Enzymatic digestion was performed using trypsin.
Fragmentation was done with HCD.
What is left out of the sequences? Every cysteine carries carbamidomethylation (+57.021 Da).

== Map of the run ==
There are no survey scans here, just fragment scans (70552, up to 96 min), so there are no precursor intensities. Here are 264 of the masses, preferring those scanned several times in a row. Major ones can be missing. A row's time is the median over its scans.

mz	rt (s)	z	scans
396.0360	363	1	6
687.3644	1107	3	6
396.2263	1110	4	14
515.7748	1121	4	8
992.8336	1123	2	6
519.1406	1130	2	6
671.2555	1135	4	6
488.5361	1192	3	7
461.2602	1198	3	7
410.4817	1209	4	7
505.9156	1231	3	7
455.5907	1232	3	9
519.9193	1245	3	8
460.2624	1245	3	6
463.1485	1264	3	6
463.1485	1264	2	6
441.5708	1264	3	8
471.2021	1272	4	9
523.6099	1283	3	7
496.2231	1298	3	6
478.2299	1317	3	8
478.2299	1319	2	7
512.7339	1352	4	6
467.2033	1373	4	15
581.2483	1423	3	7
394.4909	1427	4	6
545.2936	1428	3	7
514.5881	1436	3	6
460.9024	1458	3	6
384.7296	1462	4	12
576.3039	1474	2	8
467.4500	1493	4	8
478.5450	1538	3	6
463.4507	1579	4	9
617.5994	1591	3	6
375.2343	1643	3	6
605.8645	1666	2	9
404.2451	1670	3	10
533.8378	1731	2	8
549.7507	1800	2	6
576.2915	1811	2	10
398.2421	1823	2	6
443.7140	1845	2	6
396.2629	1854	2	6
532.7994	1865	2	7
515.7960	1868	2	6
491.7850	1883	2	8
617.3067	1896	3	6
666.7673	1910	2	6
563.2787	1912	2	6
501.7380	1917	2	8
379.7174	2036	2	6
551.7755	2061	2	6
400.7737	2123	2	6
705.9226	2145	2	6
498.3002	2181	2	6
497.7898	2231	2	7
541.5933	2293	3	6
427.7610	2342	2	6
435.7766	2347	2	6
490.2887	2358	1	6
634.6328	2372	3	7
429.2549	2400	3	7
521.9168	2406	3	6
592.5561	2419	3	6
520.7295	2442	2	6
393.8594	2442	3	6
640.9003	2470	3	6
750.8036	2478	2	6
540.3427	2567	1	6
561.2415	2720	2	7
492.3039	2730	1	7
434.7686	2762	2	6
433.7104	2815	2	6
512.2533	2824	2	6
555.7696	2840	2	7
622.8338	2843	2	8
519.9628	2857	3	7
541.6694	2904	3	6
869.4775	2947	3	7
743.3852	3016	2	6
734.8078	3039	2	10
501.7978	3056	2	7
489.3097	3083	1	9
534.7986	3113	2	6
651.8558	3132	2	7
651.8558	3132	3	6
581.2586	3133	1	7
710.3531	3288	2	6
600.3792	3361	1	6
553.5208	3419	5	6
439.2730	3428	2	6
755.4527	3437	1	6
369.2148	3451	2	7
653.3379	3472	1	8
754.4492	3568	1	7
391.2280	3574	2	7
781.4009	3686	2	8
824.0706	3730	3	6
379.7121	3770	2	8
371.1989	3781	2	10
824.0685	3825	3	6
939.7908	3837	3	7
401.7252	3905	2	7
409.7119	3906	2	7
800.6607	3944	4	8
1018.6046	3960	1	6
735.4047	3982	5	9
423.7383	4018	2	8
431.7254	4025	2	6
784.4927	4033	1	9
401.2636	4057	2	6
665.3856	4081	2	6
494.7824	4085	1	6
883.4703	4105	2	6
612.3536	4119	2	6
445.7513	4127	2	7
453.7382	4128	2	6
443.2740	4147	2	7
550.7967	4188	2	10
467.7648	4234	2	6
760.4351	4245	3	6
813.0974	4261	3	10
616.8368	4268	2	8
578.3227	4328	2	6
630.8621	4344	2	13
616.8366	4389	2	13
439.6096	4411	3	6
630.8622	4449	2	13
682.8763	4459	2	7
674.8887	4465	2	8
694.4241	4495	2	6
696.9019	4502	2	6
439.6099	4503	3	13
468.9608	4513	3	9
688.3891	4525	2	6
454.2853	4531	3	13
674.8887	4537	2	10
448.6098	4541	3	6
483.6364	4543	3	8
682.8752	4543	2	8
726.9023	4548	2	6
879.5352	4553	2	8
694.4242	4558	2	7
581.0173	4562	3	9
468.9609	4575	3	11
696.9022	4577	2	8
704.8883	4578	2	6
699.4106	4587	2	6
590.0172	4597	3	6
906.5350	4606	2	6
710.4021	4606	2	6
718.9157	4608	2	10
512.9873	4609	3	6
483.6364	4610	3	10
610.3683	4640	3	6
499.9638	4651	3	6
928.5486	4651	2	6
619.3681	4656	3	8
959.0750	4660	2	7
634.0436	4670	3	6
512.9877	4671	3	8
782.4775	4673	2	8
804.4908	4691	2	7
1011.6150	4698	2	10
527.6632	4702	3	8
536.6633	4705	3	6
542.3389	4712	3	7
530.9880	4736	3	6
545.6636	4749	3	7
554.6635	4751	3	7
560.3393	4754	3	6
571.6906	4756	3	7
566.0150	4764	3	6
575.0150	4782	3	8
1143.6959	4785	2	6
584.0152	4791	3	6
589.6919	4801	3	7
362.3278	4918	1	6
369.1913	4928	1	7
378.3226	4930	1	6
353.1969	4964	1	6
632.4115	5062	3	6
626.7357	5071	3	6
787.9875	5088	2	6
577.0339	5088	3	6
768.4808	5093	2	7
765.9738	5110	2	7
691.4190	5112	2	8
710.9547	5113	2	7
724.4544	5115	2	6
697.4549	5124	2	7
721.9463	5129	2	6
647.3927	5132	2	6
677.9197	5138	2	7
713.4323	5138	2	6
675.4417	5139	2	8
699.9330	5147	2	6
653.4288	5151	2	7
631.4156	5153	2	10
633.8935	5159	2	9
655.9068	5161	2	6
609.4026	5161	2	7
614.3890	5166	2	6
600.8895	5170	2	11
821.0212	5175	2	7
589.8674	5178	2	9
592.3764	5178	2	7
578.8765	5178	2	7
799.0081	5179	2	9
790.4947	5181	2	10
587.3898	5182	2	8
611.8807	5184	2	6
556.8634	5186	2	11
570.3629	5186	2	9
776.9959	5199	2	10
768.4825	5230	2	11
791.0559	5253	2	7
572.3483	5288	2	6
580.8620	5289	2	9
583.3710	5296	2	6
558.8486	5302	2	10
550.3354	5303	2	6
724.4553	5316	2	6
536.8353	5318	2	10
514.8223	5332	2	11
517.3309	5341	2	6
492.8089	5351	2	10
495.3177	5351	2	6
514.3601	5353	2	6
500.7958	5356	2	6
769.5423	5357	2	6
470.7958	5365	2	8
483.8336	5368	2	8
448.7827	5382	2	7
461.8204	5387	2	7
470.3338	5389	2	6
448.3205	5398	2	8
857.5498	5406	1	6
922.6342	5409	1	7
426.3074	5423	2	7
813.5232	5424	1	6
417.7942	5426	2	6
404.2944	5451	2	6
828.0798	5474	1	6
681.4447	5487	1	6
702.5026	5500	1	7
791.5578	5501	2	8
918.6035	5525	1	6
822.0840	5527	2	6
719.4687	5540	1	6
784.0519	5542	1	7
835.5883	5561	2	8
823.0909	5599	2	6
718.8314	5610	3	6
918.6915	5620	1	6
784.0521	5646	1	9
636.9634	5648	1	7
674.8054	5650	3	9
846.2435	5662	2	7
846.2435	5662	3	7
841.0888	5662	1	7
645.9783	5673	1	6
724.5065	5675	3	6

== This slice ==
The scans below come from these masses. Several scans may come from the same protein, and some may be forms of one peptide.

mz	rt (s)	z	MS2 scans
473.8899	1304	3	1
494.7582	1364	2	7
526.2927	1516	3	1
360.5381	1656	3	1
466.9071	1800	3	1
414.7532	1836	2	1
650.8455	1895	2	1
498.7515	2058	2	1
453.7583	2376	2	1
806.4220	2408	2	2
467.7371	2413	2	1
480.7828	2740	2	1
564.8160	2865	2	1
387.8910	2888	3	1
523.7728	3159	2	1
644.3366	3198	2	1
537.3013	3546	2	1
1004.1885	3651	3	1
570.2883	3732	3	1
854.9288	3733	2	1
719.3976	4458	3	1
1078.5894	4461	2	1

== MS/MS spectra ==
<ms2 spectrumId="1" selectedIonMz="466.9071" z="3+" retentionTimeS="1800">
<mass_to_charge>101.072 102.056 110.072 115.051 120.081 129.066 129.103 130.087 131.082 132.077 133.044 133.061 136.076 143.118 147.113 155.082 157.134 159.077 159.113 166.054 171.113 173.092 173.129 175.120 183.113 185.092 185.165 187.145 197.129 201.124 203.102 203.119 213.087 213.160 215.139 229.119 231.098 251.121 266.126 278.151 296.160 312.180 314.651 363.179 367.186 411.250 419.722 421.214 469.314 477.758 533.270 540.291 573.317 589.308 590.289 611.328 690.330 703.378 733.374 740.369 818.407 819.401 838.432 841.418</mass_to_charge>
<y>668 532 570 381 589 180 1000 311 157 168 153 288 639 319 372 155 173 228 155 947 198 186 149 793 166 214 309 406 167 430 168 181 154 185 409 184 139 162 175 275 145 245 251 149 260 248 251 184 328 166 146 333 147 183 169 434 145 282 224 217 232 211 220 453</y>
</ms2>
Candidate peptides:
1. GGQTTLTEAEVHR | high, 99%
Assigned peaks:
y1: 175.12
y2: 312.18
y3: 411.25
y4: 540.29
y5: 611.33
y6: 740.37
y7: 841.42
y7(2+): 421.21
y8(2+): 477.76
b2: 115.05
imm(Q): 101.07
imm(E): 102.06
imm(H): 110.07

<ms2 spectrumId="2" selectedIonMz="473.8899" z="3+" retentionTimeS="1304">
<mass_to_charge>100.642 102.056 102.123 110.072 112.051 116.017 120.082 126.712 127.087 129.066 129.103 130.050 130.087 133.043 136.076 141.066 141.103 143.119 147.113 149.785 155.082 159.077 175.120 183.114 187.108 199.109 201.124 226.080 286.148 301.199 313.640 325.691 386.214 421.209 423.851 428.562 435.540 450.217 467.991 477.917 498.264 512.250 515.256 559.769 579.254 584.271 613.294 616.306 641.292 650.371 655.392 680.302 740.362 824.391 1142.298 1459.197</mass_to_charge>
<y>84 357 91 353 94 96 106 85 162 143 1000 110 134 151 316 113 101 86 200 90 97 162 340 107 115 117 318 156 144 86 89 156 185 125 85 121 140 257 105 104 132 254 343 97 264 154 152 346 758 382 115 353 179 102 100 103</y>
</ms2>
Candidate peptides:
1. ERPEEVTEM[+15.9949]QR | high, 99%
Assigned peaks:
y1: 175.12
y3: 450.22
y4: 579.25
y5: 680.30
b2: 286.15
b4: 512.25
b5: 641.29
b6: 740.36
b7(2+): 421.21
y3-CH4SO: 386.21
y4-CH4SO: 515.26
y5-CH4SO: 616.31
b7-NH3: 824.39
a1: 102.06
a5: 613.29

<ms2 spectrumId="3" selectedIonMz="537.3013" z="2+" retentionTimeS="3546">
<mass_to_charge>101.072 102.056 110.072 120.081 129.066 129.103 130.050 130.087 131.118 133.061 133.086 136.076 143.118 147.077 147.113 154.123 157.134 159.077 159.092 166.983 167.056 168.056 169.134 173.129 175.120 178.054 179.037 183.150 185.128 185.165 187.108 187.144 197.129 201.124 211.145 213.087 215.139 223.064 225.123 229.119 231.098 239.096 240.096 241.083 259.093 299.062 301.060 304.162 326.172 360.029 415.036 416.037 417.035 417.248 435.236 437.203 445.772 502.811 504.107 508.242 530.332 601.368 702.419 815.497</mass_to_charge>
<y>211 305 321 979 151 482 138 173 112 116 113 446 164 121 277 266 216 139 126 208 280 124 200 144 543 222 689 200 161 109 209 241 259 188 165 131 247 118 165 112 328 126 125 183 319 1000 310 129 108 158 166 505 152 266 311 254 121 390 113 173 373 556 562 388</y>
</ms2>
Candidate peptides:
1. EELTALLER | high, 99%
Assigned peaks:
y1: 175.12
y2: 304.16
y3: 417.25
y4: 530.33
y5: 601.37
y6: 702.42
y7: 815.50
b2: 259.09
b2-H2O: 241.08
a1: 102.06
a2: 231.10

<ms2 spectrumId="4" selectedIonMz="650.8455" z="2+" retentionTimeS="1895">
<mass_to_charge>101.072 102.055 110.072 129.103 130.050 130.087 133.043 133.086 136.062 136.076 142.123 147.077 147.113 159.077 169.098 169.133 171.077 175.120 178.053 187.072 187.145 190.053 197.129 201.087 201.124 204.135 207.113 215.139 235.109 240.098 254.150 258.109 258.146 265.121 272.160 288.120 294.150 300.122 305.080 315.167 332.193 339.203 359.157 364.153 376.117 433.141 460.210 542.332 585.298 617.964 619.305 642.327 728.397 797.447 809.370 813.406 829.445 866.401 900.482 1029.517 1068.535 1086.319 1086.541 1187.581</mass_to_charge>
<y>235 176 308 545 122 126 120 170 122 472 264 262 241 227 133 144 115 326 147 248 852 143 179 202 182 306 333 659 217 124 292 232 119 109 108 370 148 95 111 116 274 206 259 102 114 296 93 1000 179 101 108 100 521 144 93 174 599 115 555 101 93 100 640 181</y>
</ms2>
Candidate peptides:
1. ITGEATGEPLQGK | high, 99%
Assigned peaks:
y1: 147.11
y2: 204.14
y3: 332.19
y5: 542.33
y7: 728.40
y8: 829.45
y9: 900.48
y10: 1029.52
y11: 1086.54
y12: 1187.58
b2: 215.14
b3: 272.16
y1-H2O: 129.10
y1-NH3: 130.09
y3-NH3: 315.17
y11-H2O: 1068.54
y12-H2O(2+): 585.30
b2-H2O: 197.13
b3-H2O: 254.15
a2: 187.15
p-NH3(2+): 642.33
internal-TG: 159.08
internal-GE: 187.07
internal-EA: 201.09
internal-GEA-H2O: 240.10
internal-GEA: 258.11
internal-TGE: 288.12
internal-PLQ: 339.20
internal-TGEA: 359.16
imm(Q): 101.07
imm(E): 102.06

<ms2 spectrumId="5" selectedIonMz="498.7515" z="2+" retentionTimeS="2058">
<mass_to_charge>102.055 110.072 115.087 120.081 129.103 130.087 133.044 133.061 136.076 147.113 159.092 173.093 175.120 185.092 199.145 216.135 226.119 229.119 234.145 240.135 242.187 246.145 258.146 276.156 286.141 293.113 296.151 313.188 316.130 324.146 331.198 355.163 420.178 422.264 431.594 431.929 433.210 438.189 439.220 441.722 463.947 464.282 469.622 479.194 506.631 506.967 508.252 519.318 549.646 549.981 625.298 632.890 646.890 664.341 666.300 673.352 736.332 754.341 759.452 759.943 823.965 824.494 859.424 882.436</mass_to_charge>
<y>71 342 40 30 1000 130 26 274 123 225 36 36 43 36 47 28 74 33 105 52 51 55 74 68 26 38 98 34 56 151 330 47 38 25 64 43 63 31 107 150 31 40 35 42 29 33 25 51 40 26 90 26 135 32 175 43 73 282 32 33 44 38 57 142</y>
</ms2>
Candidate peptides:
1. HWNIDPSK | high, 99%
Assigned peaks:
y1: 147.11
y2: 234.15
y3: 331.20
y6: 673.35
y7: 859.42
b2: 324.15
b3: 438.19
b5: 666.30
y1-H2O: 129.10
y1-NH3: 130.09
y2-H2O: 216.14
y3-H2O: 313.19
b3-H2O: 420.18
a2: 296.15
imm(H): 110.07
imm(W): 159.09

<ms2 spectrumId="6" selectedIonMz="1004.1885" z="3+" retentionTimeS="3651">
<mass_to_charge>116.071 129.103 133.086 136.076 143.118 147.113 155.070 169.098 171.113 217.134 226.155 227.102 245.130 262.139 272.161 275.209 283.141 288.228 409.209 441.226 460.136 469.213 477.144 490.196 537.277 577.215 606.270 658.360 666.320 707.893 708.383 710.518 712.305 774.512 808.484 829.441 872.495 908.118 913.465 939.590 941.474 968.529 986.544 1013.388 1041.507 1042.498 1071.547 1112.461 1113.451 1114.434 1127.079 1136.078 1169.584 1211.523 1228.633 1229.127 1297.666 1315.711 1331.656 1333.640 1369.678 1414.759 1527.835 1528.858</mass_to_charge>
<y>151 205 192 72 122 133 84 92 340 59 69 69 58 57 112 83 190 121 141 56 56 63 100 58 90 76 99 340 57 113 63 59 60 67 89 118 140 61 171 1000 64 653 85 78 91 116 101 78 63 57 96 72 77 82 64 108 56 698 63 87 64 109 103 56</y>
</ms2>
Candidate peptides:
1. VATPANWQDGDEVVIVPSLKDEEEIKK with an M+1 precursor | low, 50%
2. VATPAN[+0.9840]WQDGDEVVIVPSLKDEEEIKK | very low, 25%
3. VATPANWQ[+0.9840]DGDEVVIVPSLKDEEEIKK | very low, 15%
Assigned peaks (best match):
y1: 147.11
y2: 275.21
y11: 1315.71
y11(2+): 658.36
y12(2+): 707.89
y21(2+): 1228.63
y24(3+): 913.47
b2: 171.11
b3: 272.16
y1-H2O: 129.10
y20-NH3(2+): 1127.08
a2: 143.12
internal-PAN: 283.14
internal-PANWQD: 712.31
y21(2+) M+1: 1229.13

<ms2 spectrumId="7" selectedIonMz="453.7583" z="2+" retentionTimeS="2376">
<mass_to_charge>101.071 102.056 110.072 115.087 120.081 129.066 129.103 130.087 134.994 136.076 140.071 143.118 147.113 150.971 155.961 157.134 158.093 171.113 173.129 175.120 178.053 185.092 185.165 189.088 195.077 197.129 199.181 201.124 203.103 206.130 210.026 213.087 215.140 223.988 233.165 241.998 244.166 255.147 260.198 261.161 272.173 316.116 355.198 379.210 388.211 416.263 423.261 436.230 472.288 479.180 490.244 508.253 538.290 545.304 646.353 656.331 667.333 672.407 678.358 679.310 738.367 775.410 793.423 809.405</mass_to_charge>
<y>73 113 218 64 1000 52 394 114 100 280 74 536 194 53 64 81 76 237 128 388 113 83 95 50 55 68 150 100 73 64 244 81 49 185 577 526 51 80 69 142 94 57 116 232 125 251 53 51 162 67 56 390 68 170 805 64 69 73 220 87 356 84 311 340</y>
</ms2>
Candidate peptides:
1. IFTEGAIR | high, 99%
Assigned peaks:
y1: 175.12
y4: 416.26
y5: 545.30
y6: 646.35
y7: 793.42
b2: 261.16
y1-NH3: 158.09
y7-H2O: 775.41
y7-H2O(2+): 388.21
a2: 233.17
imm(E): 102.06
imm(F): 120.08

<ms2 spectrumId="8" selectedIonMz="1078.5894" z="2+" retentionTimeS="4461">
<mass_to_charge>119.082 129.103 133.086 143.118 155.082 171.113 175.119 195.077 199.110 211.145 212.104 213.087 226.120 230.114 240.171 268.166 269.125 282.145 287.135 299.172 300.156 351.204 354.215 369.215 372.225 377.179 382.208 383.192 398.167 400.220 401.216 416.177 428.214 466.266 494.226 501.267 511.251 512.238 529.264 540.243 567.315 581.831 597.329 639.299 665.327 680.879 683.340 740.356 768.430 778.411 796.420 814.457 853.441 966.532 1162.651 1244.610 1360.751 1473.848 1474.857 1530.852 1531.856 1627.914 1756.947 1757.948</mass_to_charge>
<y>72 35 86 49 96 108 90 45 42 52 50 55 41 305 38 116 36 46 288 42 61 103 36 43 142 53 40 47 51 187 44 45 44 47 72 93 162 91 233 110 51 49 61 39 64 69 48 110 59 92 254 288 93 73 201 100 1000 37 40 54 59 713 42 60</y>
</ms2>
Candidate peptides:
1. TQGLEPGLPTPVIITVYSDR | medium, 75%
2. TQGIEPGLPTPVIITVYSDR | very low, 25%
Assigned peaks (best match):
y1: 175.12
y3: 377.18
y4: 540.24
y6: 740.36
y7: 853.44
y8: 966.53
y10: 1162.65
y10(2+): 581.83
y12: 1360.75
y12(2+): 680.88
y13: 1473.85
y14: 1530.85
y15: 1627.91
y15(2+): 814.46
y16: 1756.95
b2: 230.11
b3: 287.14
b4: 400.22
b5: 529.26
b7: 683.34
b8: 796.42
b2-H2O: 212.10
b2-NH3: 213.09
b3-H2O: 269.13
b4-H2O: 382.21
b4-NH3: 383.19
b5-H2O: 511.25
b5-NH3: 512.24
b7-H2O: 665.33
b8-H2O: 778.41
a4: 372.23
a5: 501.27
a8: 768.43
internal-GL-CO: 143.12
internal-PG: 155.08
internal-GL: 171.11
internal-PT: 199.11
internal-LP: 211.15
internal-PGL: 268.17
internal-GLE-H2O: 282.15
internal-QGL: 299.17
internal-GLE: 300.16
internal-GLPT: 369.22
internal-QGLE: 428.21
internal-PGLPT: 466.27
y13 M+1: 1474.86
y14 M+1: 1531.86
y16 M+1: 1757.95

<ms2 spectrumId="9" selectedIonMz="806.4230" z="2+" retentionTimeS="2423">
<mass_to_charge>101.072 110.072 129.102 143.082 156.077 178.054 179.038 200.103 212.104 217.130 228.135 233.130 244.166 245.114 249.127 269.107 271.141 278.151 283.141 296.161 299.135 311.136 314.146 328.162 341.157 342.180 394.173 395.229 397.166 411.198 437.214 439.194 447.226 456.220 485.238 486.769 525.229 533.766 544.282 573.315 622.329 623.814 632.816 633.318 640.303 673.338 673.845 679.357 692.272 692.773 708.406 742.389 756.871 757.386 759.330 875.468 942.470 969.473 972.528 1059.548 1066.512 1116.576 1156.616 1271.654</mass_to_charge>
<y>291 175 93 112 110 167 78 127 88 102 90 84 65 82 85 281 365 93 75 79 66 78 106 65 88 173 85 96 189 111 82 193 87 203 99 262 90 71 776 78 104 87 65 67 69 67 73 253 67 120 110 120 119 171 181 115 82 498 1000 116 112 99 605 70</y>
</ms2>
Candidate peptides:
1. AAQANPSPPVGPALGQH | high, 99%
Assigned peaks:
y1: 156.08
y3: 341.16
y6: 622.33
y7: 679.36
y9: 875.47
y10: 972.53
y10(2+): 486.77
y11: 1059.55
y12: 1156.62
b2: 143.08
b3: 271.14
b4: 342.18
b5: 456.22
b7: 640.30
b14: 1271.65
y4-NH3: 437.21
b5-NH3: 439.19
internal-AQ: 200.10
internal-NP: 212.10
internal-ANP: 283.14
internal-NPS: 299.14
internal-QAN: 314.15
internal-QANP: 411.20
imm(Q): 101.07
imm(H): 110.07

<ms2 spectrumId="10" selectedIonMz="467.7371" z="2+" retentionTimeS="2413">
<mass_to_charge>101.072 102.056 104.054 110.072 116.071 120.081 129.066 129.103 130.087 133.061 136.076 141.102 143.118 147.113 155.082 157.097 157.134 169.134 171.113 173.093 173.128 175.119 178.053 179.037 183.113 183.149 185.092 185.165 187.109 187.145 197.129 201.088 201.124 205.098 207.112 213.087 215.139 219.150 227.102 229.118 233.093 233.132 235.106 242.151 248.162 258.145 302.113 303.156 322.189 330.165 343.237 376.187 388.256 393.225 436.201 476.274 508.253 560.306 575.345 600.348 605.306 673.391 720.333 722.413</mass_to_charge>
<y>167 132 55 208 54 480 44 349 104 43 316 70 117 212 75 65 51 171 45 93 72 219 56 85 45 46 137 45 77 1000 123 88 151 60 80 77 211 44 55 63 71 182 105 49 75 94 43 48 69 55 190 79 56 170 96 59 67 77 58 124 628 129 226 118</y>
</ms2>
Candidate peptides:
1. TLDPDFAR | high, 98%
Assigned peaks:
y1: 175.12
y3: 393.23
y4: 508.25
y5: 605.31
y5(2+): 303.16
y6: 720.33
b2: 215.14
b3: 330.17
b2-H2O: 197.13
a2: 187.15
imm(F): 120.08

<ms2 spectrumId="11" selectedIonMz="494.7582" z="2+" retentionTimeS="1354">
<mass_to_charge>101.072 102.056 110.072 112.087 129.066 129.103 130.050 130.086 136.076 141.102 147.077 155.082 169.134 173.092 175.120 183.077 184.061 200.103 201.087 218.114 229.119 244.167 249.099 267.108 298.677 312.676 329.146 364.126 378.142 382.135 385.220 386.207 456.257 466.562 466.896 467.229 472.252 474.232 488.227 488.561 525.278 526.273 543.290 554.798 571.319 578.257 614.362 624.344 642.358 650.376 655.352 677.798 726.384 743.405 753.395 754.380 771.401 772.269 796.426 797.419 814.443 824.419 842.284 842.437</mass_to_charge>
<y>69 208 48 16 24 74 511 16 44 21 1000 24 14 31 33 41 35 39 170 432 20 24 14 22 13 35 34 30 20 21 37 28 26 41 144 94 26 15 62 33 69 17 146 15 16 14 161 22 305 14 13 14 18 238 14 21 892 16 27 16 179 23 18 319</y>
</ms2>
Candidate peptides:
1. RVEASVEAQ | high, 99%
Assigned peaks:
y1: 147.08
y2: 218.11
b3: 385.22
b4: 456.26
b5: 543.29
b6: 642.36
b7: 771.40
b7(2+): 386.21
b8: 842.44
y1-H2O: 129.07
y1-NH3: 130.05
y2-H2O: 200.10
y2-NH3: 201.09
y3-H2O: 329.15
b5-H2O: 525.28
b6-H2O: 624.34
b6-H2O(2+): 312.68
b7-H2O: 753.40
b7-NH3: 754.38
a6: 614.36
a7: 743.41
a8: 814.44
internal-VE: 229.12
imm(Q): 101.07
imm(E): 102.06
imm(R-NH3): 112.09

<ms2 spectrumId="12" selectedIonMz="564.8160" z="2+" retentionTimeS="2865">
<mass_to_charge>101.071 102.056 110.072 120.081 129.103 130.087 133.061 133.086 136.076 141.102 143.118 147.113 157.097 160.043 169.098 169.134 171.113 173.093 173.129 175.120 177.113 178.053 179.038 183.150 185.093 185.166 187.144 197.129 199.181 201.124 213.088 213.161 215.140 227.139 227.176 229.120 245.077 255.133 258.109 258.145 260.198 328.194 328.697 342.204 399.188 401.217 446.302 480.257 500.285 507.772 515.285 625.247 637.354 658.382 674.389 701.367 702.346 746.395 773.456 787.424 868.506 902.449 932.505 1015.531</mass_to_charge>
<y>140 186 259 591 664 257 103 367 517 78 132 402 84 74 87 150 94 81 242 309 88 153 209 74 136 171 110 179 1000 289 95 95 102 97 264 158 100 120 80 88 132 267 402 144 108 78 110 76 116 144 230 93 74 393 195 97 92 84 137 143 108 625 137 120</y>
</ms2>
Candidate peptides:
1. LLDEPDSVIK | high, 99%
Assigned peaks:
y1: 147.11
y2: 260.20
y4: 446.30
y6: 658.38
y7: 787.42
y8: 902.45
y9: 1015.53
b2: 227.18
b3: 342.20
y1-H2O: 129.10
y1-NH3: 130.09
a2: 199.18
internal-PDSV: 399.19
imm(E): 102.06

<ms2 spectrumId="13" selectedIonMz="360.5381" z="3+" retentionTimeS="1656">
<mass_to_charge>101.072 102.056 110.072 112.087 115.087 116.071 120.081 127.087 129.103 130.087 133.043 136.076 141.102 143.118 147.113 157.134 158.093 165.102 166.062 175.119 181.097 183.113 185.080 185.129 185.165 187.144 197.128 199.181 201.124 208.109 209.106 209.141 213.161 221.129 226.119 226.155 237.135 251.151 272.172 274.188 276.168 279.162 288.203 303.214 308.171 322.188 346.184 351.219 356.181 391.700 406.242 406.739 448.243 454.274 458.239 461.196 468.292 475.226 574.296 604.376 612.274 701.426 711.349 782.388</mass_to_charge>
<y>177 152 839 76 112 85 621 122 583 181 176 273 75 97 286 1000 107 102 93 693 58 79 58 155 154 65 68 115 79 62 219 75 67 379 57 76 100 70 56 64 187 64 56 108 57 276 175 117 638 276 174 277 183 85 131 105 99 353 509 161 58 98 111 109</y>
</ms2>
Candidate peptides:
1. AIIAHVEGNR | high, 99%
Assigned peaks:
y1: 175.12
y3: 346.18
y4: 475.23
y5: 574.30
y6: 711.35
y6(2+): 356.18
y7: 782.39
y7(2+): 391.70
y8(2+): 448.24
b2: 185.13
y1-NH3: 158.09
a2: 157.13
internal-AH: 209.11
internal-HV-CO: 209.14
internal-HV: 237.14
internal-AHV: 308.17
internal-IAH: 322.19
imm(E): 102.06
imm(H): 110.07
imm(R-NH3): 112.09

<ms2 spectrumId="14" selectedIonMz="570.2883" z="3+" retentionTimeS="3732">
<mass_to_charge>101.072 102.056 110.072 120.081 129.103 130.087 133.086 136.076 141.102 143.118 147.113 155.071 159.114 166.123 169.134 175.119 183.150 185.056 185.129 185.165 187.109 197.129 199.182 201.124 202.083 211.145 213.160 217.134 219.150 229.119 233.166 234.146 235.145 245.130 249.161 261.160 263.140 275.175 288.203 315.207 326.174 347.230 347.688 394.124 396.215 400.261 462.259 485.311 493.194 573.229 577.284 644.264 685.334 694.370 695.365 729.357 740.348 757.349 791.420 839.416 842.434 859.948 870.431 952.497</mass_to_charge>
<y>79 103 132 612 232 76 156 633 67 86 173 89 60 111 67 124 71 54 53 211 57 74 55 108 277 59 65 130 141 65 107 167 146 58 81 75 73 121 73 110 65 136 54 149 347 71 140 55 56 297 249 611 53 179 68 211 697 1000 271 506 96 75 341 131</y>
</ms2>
Candidate peptides:
1. DRGEDALIVYDDLSK | high, 99%
Assigned peaks:
y1: 147.11
y2: 234.15
y3: 347.23
y4: 462.26
y5: 577.28
y6: 740.35
y7: 839.42
y8: 952.50
b5: 573.23
b6: 644.26
b7: 757.35
b8: 870.43
y1-H2O: 129.10
y1-NH3: 130.09
b13-H2O(2+): 729.36
a8: 842.43
internal-AL: 185.13
internal-IV-CO: 185.17
internal-LS: 201.12
internal-IV: 213.16
internal-DL: 229.12
internal-VY-CO: 235.15
internal-VY: 263.14
internal-YDD: 394.12
internal-VYDD: 493.19
imm(E): 102.06
imm(Y): 136.08

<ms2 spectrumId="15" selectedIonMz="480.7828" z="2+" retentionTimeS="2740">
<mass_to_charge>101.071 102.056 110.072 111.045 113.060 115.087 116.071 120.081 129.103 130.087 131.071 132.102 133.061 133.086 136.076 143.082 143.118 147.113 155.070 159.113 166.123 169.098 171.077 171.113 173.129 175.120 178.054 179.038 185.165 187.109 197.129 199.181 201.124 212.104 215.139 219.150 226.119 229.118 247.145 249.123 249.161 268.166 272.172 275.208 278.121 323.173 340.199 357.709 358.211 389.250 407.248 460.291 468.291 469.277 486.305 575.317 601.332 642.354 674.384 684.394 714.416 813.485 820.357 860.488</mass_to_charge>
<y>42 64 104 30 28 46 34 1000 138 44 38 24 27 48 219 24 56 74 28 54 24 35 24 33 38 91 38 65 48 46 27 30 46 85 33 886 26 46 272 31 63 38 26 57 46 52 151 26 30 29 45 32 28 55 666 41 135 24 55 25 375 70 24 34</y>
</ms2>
Candidate peptides:
1. FVIDPNKK | high, 99%
Assigned peaks:
y1: 147.11
y2: 275.21
y3: 389.25
y4: 486.31
y5: 601.33
y6: 714.42
y6(2+): 357.71
y7: 813.49
y7(2+): 407.25
b2: 247.15
y1-H2O: 129.10
y1-NH3: 130.09
y4-H2O: 468.29
y4-NH3: 469.28
a2: 219.15
internal-ID-CO: 201.12
internal-PN: 212.10
internal-ID: 229.12
internal-PNK: 340.20
imm(F): 120.08

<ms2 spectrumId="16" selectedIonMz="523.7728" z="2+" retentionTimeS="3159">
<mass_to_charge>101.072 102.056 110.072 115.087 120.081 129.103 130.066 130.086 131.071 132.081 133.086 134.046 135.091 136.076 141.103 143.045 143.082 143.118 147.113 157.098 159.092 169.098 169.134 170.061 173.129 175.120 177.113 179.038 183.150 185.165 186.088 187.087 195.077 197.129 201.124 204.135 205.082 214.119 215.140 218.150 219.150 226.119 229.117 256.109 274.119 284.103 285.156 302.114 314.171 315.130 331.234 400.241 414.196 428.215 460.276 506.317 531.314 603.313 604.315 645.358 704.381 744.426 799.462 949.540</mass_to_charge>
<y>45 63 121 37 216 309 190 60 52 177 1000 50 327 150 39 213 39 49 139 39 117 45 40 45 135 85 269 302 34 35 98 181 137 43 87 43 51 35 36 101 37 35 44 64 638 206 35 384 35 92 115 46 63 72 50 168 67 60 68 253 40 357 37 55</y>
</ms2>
Candidate peptides:
1. DWVNAELAK with an M+1 precursor | high, 99%
Assigned peaks:
y1: 147.11
y2: 218.15
y3: 331.23
y4: 460.28
y5: 531.31
y6: 645.36
y7: 744.43
b2: 302.11
y1-H2O: 129.10
y1-NH3: 130.09
y2-NH3: 201.12
b2-H2O: 284.10
a2: 274.12
internal-VNA: 285.16
internal-AEL: 314.17
internal-NAE: 315.13
internal-VNAE: 414.20
internal-NAEL: 428.22
imm(E): 102.06
imm(W): 159.09

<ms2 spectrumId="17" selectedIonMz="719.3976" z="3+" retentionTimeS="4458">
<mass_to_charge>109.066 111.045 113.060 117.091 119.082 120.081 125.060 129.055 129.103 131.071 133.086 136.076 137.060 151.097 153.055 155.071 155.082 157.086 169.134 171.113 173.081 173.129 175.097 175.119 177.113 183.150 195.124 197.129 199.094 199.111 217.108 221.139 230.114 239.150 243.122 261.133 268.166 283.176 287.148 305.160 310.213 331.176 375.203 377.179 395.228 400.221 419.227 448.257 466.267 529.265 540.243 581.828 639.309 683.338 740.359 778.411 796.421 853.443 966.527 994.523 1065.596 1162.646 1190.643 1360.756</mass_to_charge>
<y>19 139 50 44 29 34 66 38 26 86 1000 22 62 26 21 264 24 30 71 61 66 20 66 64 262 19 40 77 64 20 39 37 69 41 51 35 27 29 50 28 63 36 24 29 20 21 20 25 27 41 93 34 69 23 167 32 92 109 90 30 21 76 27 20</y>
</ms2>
Candidate peptides:
1. TQGLEPGLPTPVIITVYSDR | medium, 75%
2. TQGIEPGLPTPVIITVYSDR | very low, 25%
Assigned peaks (best match):
y1: 175.12
y3: 377.18
y4: 540.24
y5: 639.31
y6: 740.36
y7: 853.44
y8: 966.53
y9: 1065.60
y10: 1162.65
y10(2+): 581.83
y12: 1360.76
b2: 230.11
b4: 400.22
b5: 529.27
b7: 683.34
b8: 796.42
b10: 994.52
b12: 1190.64
b8-H2O: 778.41
internal-PGL: 268.17
internal-PVI: 310.21
internal-PTPV: 395.23
internal-PGLPT: 466.27
imm(Y): 136.08

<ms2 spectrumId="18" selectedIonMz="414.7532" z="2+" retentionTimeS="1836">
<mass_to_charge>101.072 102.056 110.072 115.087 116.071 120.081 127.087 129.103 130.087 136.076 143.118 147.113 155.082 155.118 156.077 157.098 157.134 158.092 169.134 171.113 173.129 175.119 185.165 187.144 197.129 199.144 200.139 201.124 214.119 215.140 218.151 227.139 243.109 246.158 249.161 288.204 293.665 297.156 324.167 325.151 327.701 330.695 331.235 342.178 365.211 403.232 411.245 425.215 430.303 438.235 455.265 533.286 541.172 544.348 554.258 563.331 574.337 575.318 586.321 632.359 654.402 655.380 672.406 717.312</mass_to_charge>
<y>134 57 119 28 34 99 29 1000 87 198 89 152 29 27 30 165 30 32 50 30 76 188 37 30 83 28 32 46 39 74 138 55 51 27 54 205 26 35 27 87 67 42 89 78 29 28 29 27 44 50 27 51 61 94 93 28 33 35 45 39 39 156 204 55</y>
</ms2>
Candidate peptides:
1. GVQNVLAK | high, 99%
Assigned peaks:
y1: 147.11
y2: 218.15
y3: 331.24
y4: 430.30
y5: 544.35
y6: 672.41
b2: 157.10
y1-NH3: 130.09
y2-H2O: 200.14
y2-NH3: 201.12
y6-NH3: 655.38
a2: 129.10
internal-NV: 214.12
internal-QN: 243.11
internal-VQN: 342.18
internal-QNVL: 455.27
imm(Q): 101.07

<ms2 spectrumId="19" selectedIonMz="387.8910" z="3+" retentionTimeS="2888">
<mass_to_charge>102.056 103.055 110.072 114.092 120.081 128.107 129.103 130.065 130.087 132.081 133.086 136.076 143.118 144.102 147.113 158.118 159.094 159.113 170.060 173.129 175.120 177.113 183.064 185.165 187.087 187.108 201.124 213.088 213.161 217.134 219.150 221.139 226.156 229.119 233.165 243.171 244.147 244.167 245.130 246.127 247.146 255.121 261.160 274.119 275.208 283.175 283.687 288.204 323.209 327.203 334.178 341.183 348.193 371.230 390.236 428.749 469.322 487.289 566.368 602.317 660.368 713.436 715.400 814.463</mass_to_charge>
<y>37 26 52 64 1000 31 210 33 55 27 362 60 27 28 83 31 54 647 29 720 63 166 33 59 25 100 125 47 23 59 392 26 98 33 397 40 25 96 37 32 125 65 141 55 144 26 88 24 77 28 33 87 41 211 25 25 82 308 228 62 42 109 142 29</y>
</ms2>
Candidate peptides:
1. SLFVIDPN[+0.9840]KK | high, 99%
Assigned peaks:
y1: 147.11
y2: 275.21
y3: 390.24
y4: 487.29
y4(2+): 244.15
y5: 602.32
y6: 715.40
y7: 814.46
b2: 201.12
b3: 348.19
y1-H2O: 129.10
y1-NH3: 130.09
y3-NH3(2+): 187.11
a2: 173.13
internal-PN[+0.9840]K: 341.18
imm(F): 120.08

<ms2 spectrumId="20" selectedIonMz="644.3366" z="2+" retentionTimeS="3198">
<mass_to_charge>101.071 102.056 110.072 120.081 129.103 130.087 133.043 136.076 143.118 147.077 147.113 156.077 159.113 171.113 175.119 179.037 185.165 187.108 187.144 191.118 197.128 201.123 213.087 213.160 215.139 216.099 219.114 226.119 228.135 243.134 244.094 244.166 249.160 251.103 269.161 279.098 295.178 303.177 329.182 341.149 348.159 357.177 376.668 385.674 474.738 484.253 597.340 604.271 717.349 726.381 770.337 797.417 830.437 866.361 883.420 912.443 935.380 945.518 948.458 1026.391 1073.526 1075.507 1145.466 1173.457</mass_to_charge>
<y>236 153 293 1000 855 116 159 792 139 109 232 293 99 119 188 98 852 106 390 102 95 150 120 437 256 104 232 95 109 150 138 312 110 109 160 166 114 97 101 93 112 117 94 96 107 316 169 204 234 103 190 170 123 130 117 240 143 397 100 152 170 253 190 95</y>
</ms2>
Candidate peptides:
1. TLNELLADDAGR | fairly high, 90%
Assigned peaks:
y1: 175.12
y3: 303.18
y6: 604.27
y7: 717.35
y8: 830.44
y10: 1073.53
b2: 215.14
b3: 329.18
b2-H2O: 197.13
a2: 187.14
imm(E): 102.06

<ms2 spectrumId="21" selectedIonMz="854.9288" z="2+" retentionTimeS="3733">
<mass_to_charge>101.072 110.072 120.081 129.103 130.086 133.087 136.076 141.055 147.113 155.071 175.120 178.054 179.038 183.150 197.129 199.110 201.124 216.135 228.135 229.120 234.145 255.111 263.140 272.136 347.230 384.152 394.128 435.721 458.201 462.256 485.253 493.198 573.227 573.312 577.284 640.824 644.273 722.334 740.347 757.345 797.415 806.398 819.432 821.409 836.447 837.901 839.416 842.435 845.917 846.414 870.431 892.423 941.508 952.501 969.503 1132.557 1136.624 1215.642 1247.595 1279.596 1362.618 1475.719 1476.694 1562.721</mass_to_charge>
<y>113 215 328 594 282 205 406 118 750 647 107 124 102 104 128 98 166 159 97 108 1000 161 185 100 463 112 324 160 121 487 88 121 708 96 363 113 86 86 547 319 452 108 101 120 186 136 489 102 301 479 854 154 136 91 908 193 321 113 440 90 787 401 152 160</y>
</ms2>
The same neutral mass as scan 14, in a different charge state and at about the same time. Shared peaks include scan 14's y1, y2, y3, y4, y5, y6, y7 and y8.
Candidate peptides:
1. DRGEDALIVYDDLSK | high, 99%
Assigned peaks:
y1: 147.11
y2: 234.15
y3: 347.23
y4: 462.26
y5: 577.28
y6: 740.35
y7: 839.42
y8: 952.50
y10: 1136.62
y14(2+): 797.42
b2: 272.14
b4: 458.20
b5: 573.23
b7: 757.35
b8: 870.43
b8(2+): 435.72
b9: 969.50
b9(2+): 485.25
b10: 1132.56
b11: 1247.60
b12: 1362.62
b13: 1475.72
b14: 1562.72
y1-H2O: 129.10
y1-NH3: 130.09
y2-H2O: 216.14
y6-H2O: 722.33
y7-H2O: 821.41
b2-NH3: 255.11
a8: 842.44
a9: 941.51
p-H2O(2+): 845.92
p-NH3(2+): 846.41
internal-LS: 201.12
internal-DL: 229.12
internal-VY: 263.14
internal-YDD: 394.13
imm(Y): 136.08

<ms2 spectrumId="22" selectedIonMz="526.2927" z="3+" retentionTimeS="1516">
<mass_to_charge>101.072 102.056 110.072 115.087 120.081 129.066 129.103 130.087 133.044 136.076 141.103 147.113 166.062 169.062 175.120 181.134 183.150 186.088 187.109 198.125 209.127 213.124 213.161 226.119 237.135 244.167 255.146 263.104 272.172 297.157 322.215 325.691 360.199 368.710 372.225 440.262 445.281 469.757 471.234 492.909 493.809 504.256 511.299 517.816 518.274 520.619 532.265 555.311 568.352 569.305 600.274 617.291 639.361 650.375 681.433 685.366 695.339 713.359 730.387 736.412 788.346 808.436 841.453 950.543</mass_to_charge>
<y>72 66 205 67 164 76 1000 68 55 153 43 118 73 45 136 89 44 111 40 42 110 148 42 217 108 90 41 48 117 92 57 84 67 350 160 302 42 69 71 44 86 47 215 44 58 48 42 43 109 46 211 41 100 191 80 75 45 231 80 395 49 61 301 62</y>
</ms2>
Candidate peptides:
1. GRQEELKPQAPAPR | high, 99%
Assigned peaks:
y1: 175.12
y2: 272.17
y4: 440.26
y5: 511.30
y6: 639.36
y7: 736.41
y7(2+): 368.71
b4: 471.23
b5: 600.27
b6: 713.36
b7: 841.45
b8(2+): 469.76
b10(2+): 569.31
y2-NH3: 255.15
y7-NH3(2+): 360.20
a6: 685.37
p-NH3(3+): 520.62
internal-PQA: 297.16
imm(Q): 101.07
imm(E): 102.06

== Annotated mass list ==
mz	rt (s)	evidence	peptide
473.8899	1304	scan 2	ERPEEVTEM[+15.9949]QR
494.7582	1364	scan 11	RVEASVEAQ
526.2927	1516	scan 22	GRQEELKPQAPAPR
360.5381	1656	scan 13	AIIAHVEGNR
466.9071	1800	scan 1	GGQTTLTEAEVHR
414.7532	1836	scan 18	GVQNVLAK
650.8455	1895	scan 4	ITGEATGEPLQGK
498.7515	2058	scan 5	HWNIDPSK
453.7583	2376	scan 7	IFTEGAIR
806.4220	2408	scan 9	AAQANPSPPVGPALGQH
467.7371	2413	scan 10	TLDPDFAR
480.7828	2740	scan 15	FVIDPNKK
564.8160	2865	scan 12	LLDEPDSVIK
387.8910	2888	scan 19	SLFVIDPN[+0.9840]KK
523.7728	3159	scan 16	DWVNAELAK with an M+1 precursor
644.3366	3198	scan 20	TLNELLADDAGR
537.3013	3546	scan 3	EELTALLER
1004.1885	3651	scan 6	VATPANWQDGDEVVIVPSLKDEEEIKK with an M+1 precursor (modification uncertain)
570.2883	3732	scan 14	DRGEDALIVYDDLSK
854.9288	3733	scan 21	DRGEDALIVYDDLSK
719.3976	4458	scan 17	TQGLEPGLPTPVIITVYSDR (I or L uncertain)
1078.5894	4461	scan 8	TQGLEPGLPTPVIITVYSDR (I or L uncertain)